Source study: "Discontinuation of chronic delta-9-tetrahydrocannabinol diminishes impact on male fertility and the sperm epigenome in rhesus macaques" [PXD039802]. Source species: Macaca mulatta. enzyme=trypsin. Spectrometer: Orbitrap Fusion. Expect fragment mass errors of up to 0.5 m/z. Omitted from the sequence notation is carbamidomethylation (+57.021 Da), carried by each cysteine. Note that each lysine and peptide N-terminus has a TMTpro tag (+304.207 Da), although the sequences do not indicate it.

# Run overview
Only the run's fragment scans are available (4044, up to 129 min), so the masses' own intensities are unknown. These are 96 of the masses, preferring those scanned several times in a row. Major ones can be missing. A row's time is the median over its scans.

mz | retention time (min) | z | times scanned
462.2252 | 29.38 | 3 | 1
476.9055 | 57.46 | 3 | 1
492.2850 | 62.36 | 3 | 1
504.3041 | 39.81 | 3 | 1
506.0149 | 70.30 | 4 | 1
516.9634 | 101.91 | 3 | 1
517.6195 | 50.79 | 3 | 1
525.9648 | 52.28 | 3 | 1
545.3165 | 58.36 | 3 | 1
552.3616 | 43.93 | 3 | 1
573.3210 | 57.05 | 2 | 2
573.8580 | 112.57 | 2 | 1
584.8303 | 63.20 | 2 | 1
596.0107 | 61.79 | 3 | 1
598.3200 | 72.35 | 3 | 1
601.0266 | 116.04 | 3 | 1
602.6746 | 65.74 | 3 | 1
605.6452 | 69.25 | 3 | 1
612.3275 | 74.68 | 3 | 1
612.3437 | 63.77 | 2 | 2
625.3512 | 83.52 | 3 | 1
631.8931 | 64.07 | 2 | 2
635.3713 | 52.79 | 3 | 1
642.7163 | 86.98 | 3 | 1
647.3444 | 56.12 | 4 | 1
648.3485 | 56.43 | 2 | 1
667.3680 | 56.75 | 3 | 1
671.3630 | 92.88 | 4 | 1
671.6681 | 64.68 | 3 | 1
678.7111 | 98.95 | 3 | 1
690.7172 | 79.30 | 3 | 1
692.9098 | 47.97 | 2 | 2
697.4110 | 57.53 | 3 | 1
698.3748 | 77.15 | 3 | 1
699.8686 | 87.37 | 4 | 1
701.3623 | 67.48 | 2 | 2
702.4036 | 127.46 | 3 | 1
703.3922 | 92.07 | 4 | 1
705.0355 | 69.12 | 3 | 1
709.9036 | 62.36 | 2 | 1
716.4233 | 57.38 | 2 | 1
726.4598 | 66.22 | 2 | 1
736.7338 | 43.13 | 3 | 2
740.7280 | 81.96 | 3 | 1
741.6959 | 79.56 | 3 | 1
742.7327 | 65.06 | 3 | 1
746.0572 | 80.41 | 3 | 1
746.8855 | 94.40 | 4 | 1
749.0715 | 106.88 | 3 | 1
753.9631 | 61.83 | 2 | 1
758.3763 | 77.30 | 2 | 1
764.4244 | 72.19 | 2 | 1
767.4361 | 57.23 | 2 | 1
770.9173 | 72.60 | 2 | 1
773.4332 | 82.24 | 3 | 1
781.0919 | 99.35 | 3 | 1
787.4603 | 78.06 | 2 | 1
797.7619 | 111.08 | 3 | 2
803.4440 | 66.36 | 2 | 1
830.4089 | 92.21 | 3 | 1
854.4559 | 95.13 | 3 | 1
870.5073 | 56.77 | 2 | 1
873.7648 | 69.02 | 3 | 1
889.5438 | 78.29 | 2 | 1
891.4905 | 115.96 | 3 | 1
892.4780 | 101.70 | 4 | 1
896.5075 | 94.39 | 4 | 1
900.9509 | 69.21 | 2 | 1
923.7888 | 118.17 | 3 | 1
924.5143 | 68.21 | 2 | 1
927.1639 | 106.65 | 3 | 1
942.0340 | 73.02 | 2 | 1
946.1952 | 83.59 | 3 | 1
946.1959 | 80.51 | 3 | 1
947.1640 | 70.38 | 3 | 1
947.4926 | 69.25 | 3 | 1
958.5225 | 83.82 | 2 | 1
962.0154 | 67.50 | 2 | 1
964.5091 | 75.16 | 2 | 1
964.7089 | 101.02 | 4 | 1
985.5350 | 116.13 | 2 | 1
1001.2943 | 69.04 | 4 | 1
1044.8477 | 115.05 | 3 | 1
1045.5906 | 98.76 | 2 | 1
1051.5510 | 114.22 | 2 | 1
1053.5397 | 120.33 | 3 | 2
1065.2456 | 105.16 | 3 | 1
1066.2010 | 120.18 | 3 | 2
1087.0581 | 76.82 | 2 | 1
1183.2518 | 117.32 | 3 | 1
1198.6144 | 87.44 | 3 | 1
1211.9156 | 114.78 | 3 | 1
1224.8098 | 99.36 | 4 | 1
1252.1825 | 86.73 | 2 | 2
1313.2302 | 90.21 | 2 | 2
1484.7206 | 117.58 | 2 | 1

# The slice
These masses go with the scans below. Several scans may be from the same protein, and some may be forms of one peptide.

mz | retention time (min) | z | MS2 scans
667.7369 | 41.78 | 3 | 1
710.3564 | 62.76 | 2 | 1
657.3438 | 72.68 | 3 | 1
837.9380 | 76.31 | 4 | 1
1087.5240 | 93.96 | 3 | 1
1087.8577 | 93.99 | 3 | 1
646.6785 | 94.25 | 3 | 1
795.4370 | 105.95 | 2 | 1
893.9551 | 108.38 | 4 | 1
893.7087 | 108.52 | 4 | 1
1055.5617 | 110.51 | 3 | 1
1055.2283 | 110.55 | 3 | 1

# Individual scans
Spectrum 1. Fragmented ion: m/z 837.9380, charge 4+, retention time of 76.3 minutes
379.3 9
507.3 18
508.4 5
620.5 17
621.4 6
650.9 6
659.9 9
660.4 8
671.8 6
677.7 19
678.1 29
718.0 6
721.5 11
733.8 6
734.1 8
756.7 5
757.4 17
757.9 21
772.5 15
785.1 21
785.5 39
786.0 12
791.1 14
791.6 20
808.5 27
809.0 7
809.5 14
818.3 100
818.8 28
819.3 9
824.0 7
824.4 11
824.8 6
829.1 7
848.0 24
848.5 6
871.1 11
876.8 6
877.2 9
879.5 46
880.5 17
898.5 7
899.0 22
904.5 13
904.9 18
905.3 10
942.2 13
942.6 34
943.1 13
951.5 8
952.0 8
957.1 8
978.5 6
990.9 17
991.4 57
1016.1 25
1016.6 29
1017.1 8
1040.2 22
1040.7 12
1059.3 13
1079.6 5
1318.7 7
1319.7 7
Candidates:
  HYSIRPTAGAQEGTQEPAATVASTLQFGR, probability 0.99
Ions assigned:
379.3 9 y3
507.3 18 y4
508.4 5 y4 iso1
620.5 17 y5
621.4 6 y5 iso1
650.9 6 n/a
659.9 9 y13(2+)
660.4 8 n/a
671.8 6 n/a
677.7 19 n/a
678.1 29 n/a
718.0 6 n/a
721.5 11 y6
733.8 6 n/a
734.1 8 b18(3+)
756.7 5 n/a
757.4 17 n/a
757.9 21 n/a
772.5 15 n/a
785.1 21 n/a
785.5 39 n/a
786.0 12 n/a
791.1 14 n/a
791.6 20 n/a
808.5 27 y7
809.0 7 n/a
809.5 14 n/a
818.3 100 b21-H2O(3+)
818.8 28 n/a
819.3 9 n/a
824.0 7 n/a
824.4 11 b21(3+)
824.8 6 n/a
829.1 7 n/a
848.0 24 b22(3+)
848.5 6 n/a
871.1 11 n/a
876.8 6 n/a
877.2 9 b23(3+)
879.5 46 y8
880.5 17 y8 iso1
898.5 7 n/a
899.0 22 n/a
904.5 13 n/a
904.9 18 n/a
905.3 10 n/a
942.2 13 n/a
942.6 34 n/a
943.1 13 n/a
951.5 8 b15(2+)
952.0 8 n/a
957.1 8 n/a
978.5 6 y9
990.9 17 n/a
991.4 57 n/a
1016.1 25 b16(2+)
1016.6 29 n/a
1017.1 8 n/a
1040.2 22 b27(3+)
1040.7 12 b6-H2O
1059.3 13 n/a
1079.6 5 y10
1318.7 7 y13
1319.7 7 y13 iso1

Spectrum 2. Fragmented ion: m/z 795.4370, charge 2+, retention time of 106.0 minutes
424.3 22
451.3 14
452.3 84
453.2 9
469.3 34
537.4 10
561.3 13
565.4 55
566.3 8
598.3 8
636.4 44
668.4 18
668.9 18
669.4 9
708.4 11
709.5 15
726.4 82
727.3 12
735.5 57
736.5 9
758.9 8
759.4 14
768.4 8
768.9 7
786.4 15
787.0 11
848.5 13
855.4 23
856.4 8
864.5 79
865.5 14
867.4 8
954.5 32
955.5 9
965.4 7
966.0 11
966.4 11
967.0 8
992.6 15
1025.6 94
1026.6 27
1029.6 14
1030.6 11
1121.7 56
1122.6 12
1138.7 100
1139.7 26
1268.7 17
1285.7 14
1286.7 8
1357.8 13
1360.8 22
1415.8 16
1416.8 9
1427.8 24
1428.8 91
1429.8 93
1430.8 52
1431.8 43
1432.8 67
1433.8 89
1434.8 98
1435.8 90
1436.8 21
Candidates:
  FIAVEQEFFR, probability 0.99
Ions assigned:
424.3 22 a1
451.3 14 y3-H2O
452.3 84 b1
453.2 9 b1 iso1
469.3 34 y3
537.4 10 a2
561.3 13 n/a
565.4 55 b2
566.3 8 b2 iso1
598.3 8 y4
636.4 44 b3
668.4 18 n/a
668.9 18 n/a
669.4 9 n/a
708.4 11 y5-H2O
709.5 15 n/a
726.4 82 y5
727.3 12 y5 iso1
735.5 57 b4
736.5 9 b4 iso1
758.9 8 n/a
759.4 14 n/a
768.4 8 n/a
768.9 7 n/a
786.4 15 precursor-H2O(2+)
787.0 11 n/a
848.5 13 n/a
855.4 23 y6
856.4 8 y6 iso1
864.5 79 b5
865.5 14 b5 iso1
867.4 8 n/a
954.5 32 y7
955.5 9 y7 iso1
965.4 7 n/a
966.0 11 n/a
966.4 11 n/a
967.0 8 n/a
992.6 15 b6
1025.6 94 y8
1026.6 27 y8 iso1
1029.6 14 n/a
1030.6 11 n/a
1121.7 56 b7
1122.6 12 b7 iso1
1138.7 100 y9
1139.7 26 y9 iso1
1268.7 17 b8
1285.7 14 n/a
1286.7 8 n/a
1357.8 13 n/a
1360.8 22 n/a
1415.8 16 b9
1416.8 9 b9 iso1
1427.8 24 n/a
1428.8 91 n/a
1429.8 93 n/a
1430.8 52 n/a
1431.8 43 n/a
1432.8 67 n/a
1433.8 89 n/a
1434.8 98 n/a
1435.8 90 n/a
1436.8 21 n/a

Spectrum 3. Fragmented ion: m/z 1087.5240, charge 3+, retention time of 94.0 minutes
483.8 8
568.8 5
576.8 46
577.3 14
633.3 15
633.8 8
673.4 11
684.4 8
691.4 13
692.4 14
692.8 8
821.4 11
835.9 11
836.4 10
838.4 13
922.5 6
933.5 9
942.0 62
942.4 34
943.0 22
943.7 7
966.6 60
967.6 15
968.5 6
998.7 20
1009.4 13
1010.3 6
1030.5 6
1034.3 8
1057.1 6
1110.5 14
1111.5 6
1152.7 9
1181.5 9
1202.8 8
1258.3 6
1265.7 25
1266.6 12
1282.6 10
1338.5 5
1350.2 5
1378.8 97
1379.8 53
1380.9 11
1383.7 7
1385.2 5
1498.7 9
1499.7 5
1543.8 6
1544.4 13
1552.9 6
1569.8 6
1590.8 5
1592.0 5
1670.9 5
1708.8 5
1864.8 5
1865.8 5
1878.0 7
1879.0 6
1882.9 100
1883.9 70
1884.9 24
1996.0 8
Candidates:
  TSPTFQWLIPDTADTTATSTHCAYDR, probability 0.99
Ions assigned:
483.8 8 b6(2+)
568.8 5 n/a
576.8 46 b7(2+)
577.3 14 n/a
633.3 15 b8(2+)
633.8 8 n/a
673.4 11 b4-H2O
684.4 8 y5
691.4 13 b4
692.4 14 y12(2+)
692.8 8 n/a
821.4 11 y6
835.9 11 y15(2+)
836.4 10 n/a
838.4 13 b5
922.5 6 y7
933.5 9 n/a
942.0 62 y17(2+)
942.4 34 n/a
943.0 22 n/a
943.7 7 n/a
966.6 60 b6
967.6 15 b6 iso1
968.5 6 n/a
998.7 20 y18(2+)
1009.4 13 y8
1010.3 6 y8 iso1
1030.5 6 n/a
1034.3 8 n/a
1057.1 6 n/a
1110.5 14 y9
1111.5 6 y9 iso1
1152.7 9 b7
1181.5 9 y10
1202.8 8 n/a
1258.3 6 n/a
1265.7 25 b8
1266.6 12 b8 iso1
1282.6 10 y11
1338.5 5 n/a
1350.2 5 n/a
1378.8 97 b9
1379.8 53 b9 iso1
1380.9 11 n/a
1383.7 7 y12
1385.2 5 n/a
1498.7 9 y13
1499.7 5 y13 iso1
1543.8 6 b25(2+)
1544.4 13 n/a
1552.9 6 n/a
1569.8 6 y14
1590.8 5 b11
1592.0 5 n/a
1670.9 5 y15
1708.8 5 n/a
1864.8 5 y17-H2O
1865.8 5 n/a
1878.0 7 b14
1879.0 6 b14 iso1
1882.9 100 y17
1883.9 70 y17 iso1
1884.9 24 n/a
1996.0 8 y18

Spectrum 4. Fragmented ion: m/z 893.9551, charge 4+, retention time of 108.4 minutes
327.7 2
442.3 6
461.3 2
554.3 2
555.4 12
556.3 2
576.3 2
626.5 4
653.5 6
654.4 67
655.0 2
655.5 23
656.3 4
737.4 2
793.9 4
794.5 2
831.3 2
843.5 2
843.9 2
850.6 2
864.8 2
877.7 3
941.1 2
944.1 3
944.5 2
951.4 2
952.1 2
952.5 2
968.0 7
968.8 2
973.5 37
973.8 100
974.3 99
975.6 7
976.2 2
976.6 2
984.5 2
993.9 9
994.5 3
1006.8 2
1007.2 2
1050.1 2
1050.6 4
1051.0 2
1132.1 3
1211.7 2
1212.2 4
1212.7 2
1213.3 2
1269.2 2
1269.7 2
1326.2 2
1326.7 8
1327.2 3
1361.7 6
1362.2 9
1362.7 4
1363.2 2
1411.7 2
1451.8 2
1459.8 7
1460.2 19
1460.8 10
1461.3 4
Candidates:
  HLVPVANDCYIVLLDQDTN[+0.9840]LM[+15.9949]HSIWER, probability 0.45
  HLVPVANDCYIVLLDQ[+0.9840]DTNLM[+15.9949]HSIWER, probability 0.35
Ions assigned for the leading candidate:
327.7 2 b3(2+)
442.3 6 b1
461.3 2 b6(2+)
554.3 2 n/a
555.4 12 b2
556.3 2 b2 iso1
576.3 2 n/a
626.5 4 a3
653.5 6 n/a
654.4 67 b3
655.0 2 n/a
655.5 23 n/a
656.3 4 n/a
737.4 2 n/a
793.9 4 b11(2+)
794.5 2 n/a
831.3 2 y13(2+)
843.5 2 b12(2+)
843.9 2 n/a
850.6 2 b5
864.8 2 n/a
877.7 3 n/a
941.1 2 n/a
944.1 3 n/a
944.5 2 y15(2+)
951.4 2 n/a
952.1 2 n/a
952.5 2 n/a
968.0 7 n/a
968.8 2 n/a
973.5 37 n/a
973.8 100 y24(3+)
974.3 99 y7
975.6 7 n/a
976.2 2 n/a
976.6 2 n/a
984.5 2 n/a
993.9 9 y16(2+)
994.5 3 n/a
1006.8 2 n/a
1007.2 2 n/a
1050.1 2 n/a
1050.6 4 y17(2+)
1051.0 2 n/a
1132.1 3 y18(2+)
1211.7 2 n/a
1212.2 4 y19(2+)
1212.7 2 n/a
1213.3 2 n/a
1269.2 2 n/a
1269.7 2 n/a
1326.2 2 n/a
1326.7 8 y21(2+)
1327.2 3 n/a
1361.7 6 n/a
1362.2 9 y22(2+)
1362.7 4 n/a
1363.2 2 n/a
1411.7 2 n/a
1451.8 2 n/a
1459.8 7 n/a
1460.2 19 y24(2+)
1460.8 10 n/a
1461.3 4 n/a

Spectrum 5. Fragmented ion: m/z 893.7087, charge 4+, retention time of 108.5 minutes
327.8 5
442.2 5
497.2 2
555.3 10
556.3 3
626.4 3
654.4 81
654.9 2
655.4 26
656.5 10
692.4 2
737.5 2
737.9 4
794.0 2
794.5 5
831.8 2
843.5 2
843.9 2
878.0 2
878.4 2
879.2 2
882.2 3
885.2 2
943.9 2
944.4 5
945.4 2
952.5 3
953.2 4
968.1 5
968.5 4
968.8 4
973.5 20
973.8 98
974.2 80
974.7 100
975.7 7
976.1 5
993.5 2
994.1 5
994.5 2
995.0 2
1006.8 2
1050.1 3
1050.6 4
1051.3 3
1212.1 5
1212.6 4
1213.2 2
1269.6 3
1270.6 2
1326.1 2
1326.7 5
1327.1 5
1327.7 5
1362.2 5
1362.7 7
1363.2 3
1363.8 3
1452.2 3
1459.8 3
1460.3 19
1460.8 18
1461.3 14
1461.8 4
Candidates:
  HLVPVANDCYIVLLDQDTNLM[+15.9949]HSIWER, probability 0.90
Ions assigned:
327.8 5 b3(2+)
442.2 5 b1
497.2 2 n/a
555.3 10 b2
556.3 3 b2 iso1
626.4 3 a3
654.4 81 b3
654.9 2 n/a
655.4 26 n/a
656.5 10 n/a
692.4 2 n/a
737.5 2 b10(2+)
737.9 4 n/a
794.0 2 b11(2+)
794.5 5 n/a
831.8 2 n/a
843.5 2 b12(2+)
843.9 2 n/a
878.0 2 n/a
878.4 2 n/a
879.2 2 n/a
882.2 3 n/a
885.2 2 n/a
943.9 2 y15(2+)
944.4 5 n/a
945.4 2 n/a
952.5 3 n/a
953.2 4 n/a
968.1 5 n/a
968.5 4 n/a
968.8 4 n/a
973.5 20 n/a
973.8 98 y24(3+)
974.2 80 n/a
974.7 100 y7
975.7 7 y7 iso1
976.1 5 n/a
993.5 2 y16(2+)
994.1 5 n/a
994.5 2 n/a
995.0 2 n/a
1006.8 2 n/a
1050.1 3 y17(2+)
1050.6 4 n/a
1051.3 3 n/a
1212.1 5 n/a
1212.6 4 n/a
1213.2 2 n/a
1269.6 3 n/a
1270.6 2 n/a
1326.1 2 y21(2+)
1326.7 5 n/a
1327.1 5 n/a
1327.7 5 n/a
1362.2 5 n/a
1362.7 7 n/a
1363.2 3 n/a
1363.8 3 n/a
1452.2 3 n/a
1459.8 3 y24(2+)
1460.3 19 n/a
1460.8 18 n/a
1461.3 14 n/a
1461.8 4 n/a

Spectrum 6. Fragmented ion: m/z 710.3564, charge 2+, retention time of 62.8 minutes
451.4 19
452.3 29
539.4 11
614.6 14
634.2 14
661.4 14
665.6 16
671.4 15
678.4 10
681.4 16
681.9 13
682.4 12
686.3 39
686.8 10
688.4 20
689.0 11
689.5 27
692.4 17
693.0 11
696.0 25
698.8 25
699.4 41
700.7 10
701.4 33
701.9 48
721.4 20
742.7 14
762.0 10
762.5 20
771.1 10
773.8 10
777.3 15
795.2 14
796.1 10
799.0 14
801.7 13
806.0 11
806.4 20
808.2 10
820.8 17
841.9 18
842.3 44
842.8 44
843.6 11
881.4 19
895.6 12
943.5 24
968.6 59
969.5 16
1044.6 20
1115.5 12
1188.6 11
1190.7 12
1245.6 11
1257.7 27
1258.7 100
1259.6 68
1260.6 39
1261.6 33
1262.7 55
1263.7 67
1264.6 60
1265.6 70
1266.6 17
Candidates:
  FSCPFTGSGR, probability 0.99
Ions assigned:
451.4 19 n/a
452.3 29 b1
539.4 11 b2
614.6 14 n/a
634.2 14 n/a
661.4 14 n/a
665.6 16 n/a
671.4 15 a3
678.4 10 n/a
681.4 16 b3-H2O
681.9 13 n/a
682.4 12 n/a
686.3 39 n/a
686.8 10 n/a
688.4 20 n/a
689.0 11 n/a
689.5 27 n/a
692.4 17 n/a
693.0 11 n/a
696.0 25 n/a
698.8 25 n/a
699.4 41 b3
700.7 10 n/a
701.4 33 precursor-H2O(2+)
701.9 48 n/a
721.4 20 y7
742.7 14 n/a
762.0 10 n/a
762.5 20 n/a
771.1 10 n/a
773.8 10 n/a
777.3 15 n/a
795.2 14 n/a
796.1 10 n/a
799.0 14 n/a
801.7 13 n/a
806.0 11 n/a
806.4 20 n/a
808.2 10 n/a
820.8 17 n/a
841.9 18 n/a
842.3 44 n/a
842.8 44 n/a
843.6 11 n/a
881.4 19 y8
895.6 12 n/a
943.5 24 b5
968.6 59 y9
969.5 16 y9 iso1
1044.6 20 b6
1115.5 12 n/a
1188.6 11 b8
1190.7 12 n/a
1245.6 11 b9
1257.7 27 n/a
1258.7 100 n/a
1259.6 68 n/a
1260.6 39 n/a
1261.6 33 n/a
1262.7 55 n/a
1263.7 67 n/a
1264.6 60 n/a
1265.6 70 n/a
1266.6 17 n/a

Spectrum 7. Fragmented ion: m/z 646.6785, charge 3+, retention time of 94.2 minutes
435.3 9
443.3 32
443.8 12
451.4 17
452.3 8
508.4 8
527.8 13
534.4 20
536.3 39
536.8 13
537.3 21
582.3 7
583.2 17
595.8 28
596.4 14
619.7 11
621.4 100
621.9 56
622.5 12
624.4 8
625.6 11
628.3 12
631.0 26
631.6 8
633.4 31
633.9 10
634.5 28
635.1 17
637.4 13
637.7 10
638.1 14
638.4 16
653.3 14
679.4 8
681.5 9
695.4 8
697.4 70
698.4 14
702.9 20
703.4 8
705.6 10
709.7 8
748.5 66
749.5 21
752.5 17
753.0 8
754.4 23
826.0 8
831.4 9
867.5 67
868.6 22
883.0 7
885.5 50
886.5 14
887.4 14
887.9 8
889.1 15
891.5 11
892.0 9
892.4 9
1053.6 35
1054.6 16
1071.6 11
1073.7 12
Candidates:
  YNDGLWHDVVFIR, probability 0.99
Ions assigned:
435.3 9 y3
443.3 32 y7(2+)
443.8 12 n/a
451.4 17 n/a
452.3 8 n/a
508.4 8 n/a
527.8 13 n/a
534.4 20 y4
536.3 39 y8(2+)
536.8 13 n/a
537.3 21 n/a
582.3 7 b2
583.2 17 n/a
595.8 28 b7(2+)
596.4 14 n/a
619.7 11 n/a
621.4 100 y10(2+)
621.9 56 n/a
622.5 12 n/a
624.4 8 n/a
625.6 11 n/a
628.3 12 n/a
631.0 26 n/a
631.6 8 n/a
633.4 31 y5
633.9 10 n/a
634.5 28 n/a
635.1 17 n/a
637.4 13 n/a
637.7 10 n/a
638.1 14 n/a
638.4 16 n/a
653.3 14 b8(2+)
679.4 8 n/a
681.5 9 n/a
695.4 8 n/a
697.4 70 b3
698.4 14 b3 iso1
702.9 20 b9(2+)
703.4 8 n/a
705.6 10 n/a
709.7 8 n/a
748.5 66 y6
749.5 21 y6 iso1
752.5 17 b10(2+)
753.0 8 n/a
754.4 23 b4
826.0 8 b11(2+)
831.4 9 n/a
867.5 67 b5
868.6 22 b5 iso1
883.0 7 n/a
885.5 50 y7
886.5 14 y7 iso1
887.4 14 n/a
887.9 8 n/a
889.1 15 n/a
891.5 11 n/a
892.0 9 n/a
892.4 9 n/a
1053.6 35 b6
1054.6 16 b6 iso1
1071.6 11 y8
1073.7 12 n/a

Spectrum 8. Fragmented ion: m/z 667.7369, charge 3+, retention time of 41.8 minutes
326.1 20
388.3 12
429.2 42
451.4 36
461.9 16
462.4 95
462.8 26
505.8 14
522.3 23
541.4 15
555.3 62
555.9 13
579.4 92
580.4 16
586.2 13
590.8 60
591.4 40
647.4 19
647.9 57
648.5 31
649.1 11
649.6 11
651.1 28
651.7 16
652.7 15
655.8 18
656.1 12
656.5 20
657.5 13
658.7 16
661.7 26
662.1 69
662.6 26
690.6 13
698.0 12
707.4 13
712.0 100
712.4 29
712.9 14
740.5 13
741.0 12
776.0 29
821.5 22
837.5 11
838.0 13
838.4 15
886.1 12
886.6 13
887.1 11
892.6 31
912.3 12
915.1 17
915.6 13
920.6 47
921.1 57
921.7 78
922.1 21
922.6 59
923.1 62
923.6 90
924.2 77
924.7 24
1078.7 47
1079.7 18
Candidates:
  KADSVANQGAK, probability 0.99
Ions assigned:
326.1 20 n/a
388.3 12 n/a
429.2 42 n/a
451.4 36 y1
461.9 16 n/a
462.4 95 b3(2+)
462.8 26 n/a
505.8 14 b4(2+)
522.3 23 y2
541.4 15 n/a
555.3 62 b5(2+)
555.9 13 n/a
579.4 92 y3
580.4 16 y3 iso1
586.2 13 n/a
590.8 60 b6(2+)
591.4 40 n/a
647.4 19 n/a
647.9 57 b7(2+)
648.5 31 n/a
649.1 11 n/a
649.6 11 n/a
651.1 28 n/a
651.7 16 n/a
652.7 15 n/a
655.8 18 n/a
656.1 12 n/a
656.5 20 n/a
657.5 13 n/a
658.7 16 n/a
661.7 26 n/a
662.1 69 precursor-H2O(3+)
662.6 26 n/a
690.6 13 n/a
698.0 12 n/a
707.4 13 y4
712.0 100 b8(2+)
712.4 29 n/a
712.9 14 n/a
740.5 13 b9(2+)
741.0 12 n/a
776.0 29 b10(2+)
821.5 22 y5
837.5 11 n/a
838.0 13 n/a
838.4 15 n/a
886.1 12 n/a
886.6 13 n/a
887.1 11 n/a
892.6 31 y6
912.3 12 n/a
915.1 17 n/a
915.6 13 n/a
920.6 47 n/a
921.1 57 n/a
921.7 78 n/a
922.1 21 n/a
922.6 59 n/a
923.1 62 n/a
923.6 90 b3
924.2 77 n/a
924.7 24 n/a
1078.7 47 y8
1079.7 18 y8 iso1

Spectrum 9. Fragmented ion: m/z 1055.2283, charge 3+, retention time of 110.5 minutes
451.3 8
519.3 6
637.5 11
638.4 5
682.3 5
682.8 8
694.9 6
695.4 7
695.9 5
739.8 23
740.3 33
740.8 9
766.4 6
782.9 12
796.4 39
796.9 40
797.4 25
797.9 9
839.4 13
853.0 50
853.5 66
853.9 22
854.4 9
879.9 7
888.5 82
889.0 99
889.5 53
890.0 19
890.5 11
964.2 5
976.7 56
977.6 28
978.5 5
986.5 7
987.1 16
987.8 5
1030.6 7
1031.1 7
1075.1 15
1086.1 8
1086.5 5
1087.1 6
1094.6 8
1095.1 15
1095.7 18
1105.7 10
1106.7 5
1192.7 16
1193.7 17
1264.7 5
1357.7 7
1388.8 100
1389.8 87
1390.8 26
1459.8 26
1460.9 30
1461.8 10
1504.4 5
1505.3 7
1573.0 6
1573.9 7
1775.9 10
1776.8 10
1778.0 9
Candidates:
  VDFALSCHEDLLAPVSEPIEWK, probability 0.99
Ions assigned:
451.3 8 y1
519.3 6 b2
637.5 11 y2
638.4 5 n/a
682.3 5 b9(2+)
682.8 8 n/a
694.9 6 y9(2+)
695.4 7 n/a
695.9 5 n/a
739.8 23 n/a
740.3 33 b10(2+)
740.8 9 n/a
766.4 6 y3
782.9 12 n/a
796.4 39 b11(2+)
796.9 40 n/a
797.4 25 n/a
797.9 9 n/a
839.4 13 n/a
853.0 50 b12(2+)
853.5 66 n/a
853.9 22 n/a
854.4 9 n/a
879.9 7 n/a
888.5 82 b13(2+)
889.0 99 n/a
889.5 53 n/a
890.0 19 n/a
890.5 11 n/a
964.2 5 n/a
976.7 56 y5
977.6 28 y5 iso1
978.5 5 n/a
986.5 7 b15(2+)
987.1 16 n/a
987.8 5 n/a
1030.6 7 n/a
1031.1 7 n/a
1075.1 15 n/a
1086.1 8 n/a
1086.5 5 n/a
1087.1 6 n/a
1094.6 8 b17(2+)
1095.1 15 n/a
1095.7 18 n/a
1105.7 10 y6
1106.7 5 y6 iso1
1192.7 16 y7
1193.7 17 n/a
1264.7 5 n/a
1357.7 7 n/a
1388.8 100 y9
1389.8 87 y9 iso1
1390.8 26 n/a
1459.8 26 y10
1460.9 30 n/a
1461.8 10 n/a
1504.4 5 n/a
1505.3 7 n/a
1573.0 6 y11
1573.9 7 b11-H2O
1775.9 10 b13
1776.8 10 b13 iso1
1778.0 9 n/a

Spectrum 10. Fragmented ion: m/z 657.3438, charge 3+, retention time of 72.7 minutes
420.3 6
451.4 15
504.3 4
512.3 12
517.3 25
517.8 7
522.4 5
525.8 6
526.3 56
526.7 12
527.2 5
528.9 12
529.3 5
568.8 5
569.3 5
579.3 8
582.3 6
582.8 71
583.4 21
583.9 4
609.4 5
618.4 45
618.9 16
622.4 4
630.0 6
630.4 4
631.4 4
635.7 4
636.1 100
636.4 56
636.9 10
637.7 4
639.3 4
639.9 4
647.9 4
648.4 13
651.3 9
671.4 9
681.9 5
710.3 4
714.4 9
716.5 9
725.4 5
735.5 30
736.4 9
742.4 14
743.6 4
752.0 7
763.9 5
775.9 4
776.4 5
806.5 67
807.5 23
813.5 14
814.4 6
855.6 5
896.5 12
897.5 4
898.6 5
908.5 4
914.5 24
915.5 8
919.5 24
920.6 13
Candidates:
  DMYVTHLASGM[+15.9949]LGVR, probability 0.99
Ions assigned:
420.3 6 b1
451.4 15 n/a
504.3 4 n/a
512.3 12 n/a
517.3 25 n/a
517.8 7 n/a
522.4 5 n/a
525.8 6 n/a
526.3 56 b6(2+)
526.7 12 n/a
527.2 5 n/a
528.9 12 y10(2+)
529.3 5 n/a
568.8 5 n/a
569.3 5 n/a
579.3 8 y11(2+)
582.3 6 n/a
582.8 71 b7(2+)
583.4 21 n/a
583.9 4 n/a
609.4 5 n/a
618.4 45 b8(2+)
618.9 16 n/a
622.4 4 n/a
630.0 6 n/a
630.4 4 y6-H2O
631.4 4 y6-NH3
635.7 4 n/a
636.1 100 n/a
636.4 56 n/a
636.9 10 n/a
637.7 4 n/a
639.3 4 n/a
639.9 4 n/a
647.9 4 n/a
648.4 13 y6
651.3 9 n/a
671.4 9 n/a
681.9 5 n/a
710.3 4 n/a
714.4 9 b3
716.5 9 n/a
725.4 5 n/a
735.5 30 y7
736.4 9 y7 iso1
742.4 14 n/a
743.6 4 n/a
752.0 7 n/a
763.9 5 b11(2+)
775.9 4 y14(2+)
776.4 5 n/a
806.5 67 y8
807.5 23 y8 iso1
813.5 14 b4
814.4 6 b4 iso1
855.6 5 n/a
896.5 12 b5-H2O
897.5 4 b5-H2O iso1
898.6 5 b14(2+)
908.5 4 n/a
914.5 24 b5
915.5 8 b5 iso1
919.5 24 y9
920.6 13 y9 iso1

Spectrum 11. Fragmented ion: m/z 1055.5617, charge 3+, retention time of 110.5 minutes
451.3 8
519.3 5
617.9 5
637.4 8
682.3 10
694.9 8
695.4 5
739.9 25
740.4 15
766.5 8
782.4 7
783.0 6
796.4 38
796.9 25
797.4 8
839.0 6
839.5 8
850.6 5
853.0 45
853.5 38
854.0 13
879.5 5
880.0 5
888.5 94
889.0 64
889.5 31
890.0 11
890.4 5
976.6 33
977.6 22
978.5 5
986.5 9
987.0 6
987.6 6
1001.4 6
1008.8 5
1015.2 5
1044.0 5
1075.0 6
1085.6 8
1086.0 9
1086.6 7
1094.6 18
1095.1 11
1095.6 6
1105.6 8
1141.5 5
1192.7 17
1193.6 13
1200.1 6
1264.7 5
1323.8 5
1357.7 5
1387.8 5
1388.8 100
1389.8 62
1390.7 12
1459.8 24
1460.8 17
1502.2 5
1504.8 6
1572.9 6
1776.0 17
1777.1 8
Candidates:
  VDFALSCHEDLLAPVSEPIEWK with an M+1 precursor, probability 0.99
Ions assigned:
451.3 8 y1
519.3 5 b2
617.9 5 b8(2+)
637.4 8 y2
682.3 10 b9(2+)
694.9 8 y9(2+)
695.4 5 n/a
739.9 25 b10(2+)
740.4 15 n/a
766.5 8 y3
782.4 7 n/a
783.0 6 n/a
796.4 38 b11(2+)
796.9 25 n/a
797.4 8 n/a
839.0 6 n/a
839.5 8 n/a
850.6 5 b5
853.0 45 b12(2+)
853.5 38 n/a
854.0 13 n/a
879.5 5 n/a
880.0 5 n/a
888.5 94 b13(2+)
889.0 64 n/a
889.5 31 n/a
890.0 11 n/a
890.4 5 n/a
976.6 33 y5
977.6 22 y5 iso1
978.5 5 n/a
986.5 9 b15(2+)
987.0 6 n/a
987.6 6 n/a
1001.4 6 n/a
1008.8 5 n/a
1015.2 5 n/a
1044.0 5 n/a
1075.0 6 n/a
1085.6 8 b17-H2O(2+)
1086.0 9 n/a
1086.6 7 n/a
1094.6 18 b17(2+)
1095.1 11 n/a
1095.6 6 n/a
1105.6 8 y6
1141.5 5 n/a
1192.7 17 y7
1193.6 13 y7 iso1
1200.1 6 n/a
1264.7 5 n/a
1323.8 5 n/a
1357.7 5 n/a
1387.8 5 n/a
1388.8 100 y9
1389.8 62 y9 iso1
1390.7 12 n/a
1459.8 24 y10
1460.8 17 y10 iso1
1502.2 5 n/a
1504.8 6 n/a
1572.9 6 y11
1776.0 17 b13
1777.1 8 b13 iso1

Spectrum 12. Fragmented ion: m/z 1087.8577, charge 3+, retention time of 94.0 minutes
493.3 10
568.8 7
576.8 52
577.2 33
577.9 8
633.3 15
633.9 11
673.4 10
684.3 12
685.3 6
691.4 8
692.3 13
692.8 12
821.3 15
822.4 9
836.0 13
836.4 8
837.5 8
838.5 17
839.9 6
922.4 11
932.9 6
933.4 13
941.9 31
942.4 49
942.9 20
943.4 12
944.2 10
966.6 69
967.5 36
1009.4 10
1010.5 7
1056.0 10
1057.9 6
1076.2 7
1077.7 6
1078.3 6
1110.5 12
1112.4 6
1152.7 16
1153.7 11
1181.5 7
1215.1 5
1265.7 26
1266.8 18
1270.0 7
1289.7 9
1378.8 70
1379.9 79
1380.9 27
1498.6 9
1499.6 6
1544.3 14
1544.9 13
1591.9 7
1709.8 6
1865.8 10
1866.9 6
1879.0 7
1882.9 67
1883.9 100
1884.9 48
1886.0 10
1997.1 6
Candidates:
  TSPTFQWLIPDTADTTATSTHCAYDR with an M+1 precursor, probability 0.55
  TSPTFQ[+0.9840]WLIPDTADTTATSTHCAYDR, probability 0.15
Ions assigned for the leading candidate:
493.3 10 b2
568.8 7 n/a
576.8 52 b7(2+)
577.2 33 n/a
577.9 8 n/a
633.3 15 n/a
633.9 11 n/a
673.4 10 b4-H2O
684.3 12 y5
685.3 6 y5 iso1
691.4 8 b4
692.3 13 y12(2+)
692.8 12 n/a
821.3 15 y6
822.4 9 y6 iso1
836.0 13 y15(2+)
836.4 8 n/a
837.5 8 n/a
838.5 17 b5
839.9 6 n/a
922.4 11 y7
932.9 6 y17-H2O(2+)
933.4 13 n/a
941.9 31 y17(2+)
942.4 49 n/a
942.9 20 n/a
943.4 12 n/a
944.2 10 n/a
966.6 69 b6
967.5 36 b6 iso1
1009.4 10 y8
1010.5 7 y8 iso1
1056.0 10 n/a
1057.9 6 n/a
1076.2 7 b17(2+)
1077.7 6 n/a
1078.3 6 n/a
1110.5 12 y9
1112.4 6 n/a
1152.7 16 b7
1153.7 11 b7 iso1
1181.5 7 y10
1215.1 5 n/a
1265.7 26 b8
1266.8 18 b8 iso1
1270.0 7 n/a
1289.7 9 n/a
1378.8 70 b9
1379.9 79 n/a
1380.9 27 n/a
1498.6 9 y13
1499.6 6 y13 iso1
1544.3 14 n/a
1544.9 13 n/a
1591.9 7 n/a
1709.8 6 n/a
1865.8 10 y17-NH3
1866.9 6 y17-NH3 iso1
1879.0 7 n/a
1882.9 67 y17
1883.9 100 n/a
1884.9 48 n/a
1886.0 10 n/a
1997.1 6 n/a

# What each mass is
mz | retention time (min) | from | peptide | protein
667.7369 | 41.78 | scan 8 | KADSVANQGAK | RRBP1
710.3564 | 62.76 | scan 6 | FSCPFTGSGR | DNASE1
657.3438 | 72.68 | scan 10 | DMYVTHLASGM[+15.9949]LGVR | Alpha-mannosidase (G7MSI5)
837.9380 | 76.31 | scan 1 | HYSIRPTAGAQEGTQEPAATVASTLQFGR | Alpha-mannosidase (G7MSI5)
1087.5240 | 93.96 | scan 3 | TSPTFQWLIPDTADTTATSTHCAYDR | DNASE1
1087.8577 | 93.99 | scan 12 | TSPTFQWLIPDTADTTATSTHCAYDR with an M+1 precursor (uncertain) | DNASE1, if the peptide is right
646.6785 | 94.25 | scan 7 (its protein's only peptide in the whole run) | YNDGLWHDVVFIR | LAMA4 (rests on one peptide)
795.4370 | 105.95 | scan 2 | FIAVEQEFFR | Alpha-mannosidase (G7MSI5)
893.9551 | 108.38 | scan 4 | HLVPVANDCYIVLLDQDTN[+0.9840]LM[+15.9949]HSIWER (only a guess) | Alpha-mannosidase (G7MSI5), if the peptide is right
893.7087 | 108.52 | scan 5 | HLVPVANDCYIVLLDQDTNLM[+15.9949]HSIWER | Alpha-mannosidase (G7MSI5)
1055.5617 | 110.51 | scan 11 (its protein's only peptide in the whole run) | VDFALSCHEDLLAPVSEPIEWK with an M+1 precursor | Glutamine-dependent NAD(+) synthetase (G7NBN2) (rests on one peptide)
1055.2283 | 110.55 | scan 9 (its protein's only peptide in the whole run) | VDFALSCHEDLLAPVSEPIEWK | Glutamine-dependent NAD(+) synthetase (G7NBN2) (rests on one peptide)

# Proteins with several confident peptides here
- Scans 1, 2, 5 and 10: 4 peptides of Alpha-mannosidase (EGK_15552, G7MSI5). These scans cover residues 72-81, 433-447, 539-567 and 579-605 of its 1009 residues. Scan 4 may belong here too.
- Scans 3 and 6: 2 peptides of Deoxyribonuclease (DNASE1, F7EHR8). These scans cover residues 140-149 and 216-241 of its 288 residues. Scan 12 may belong here too.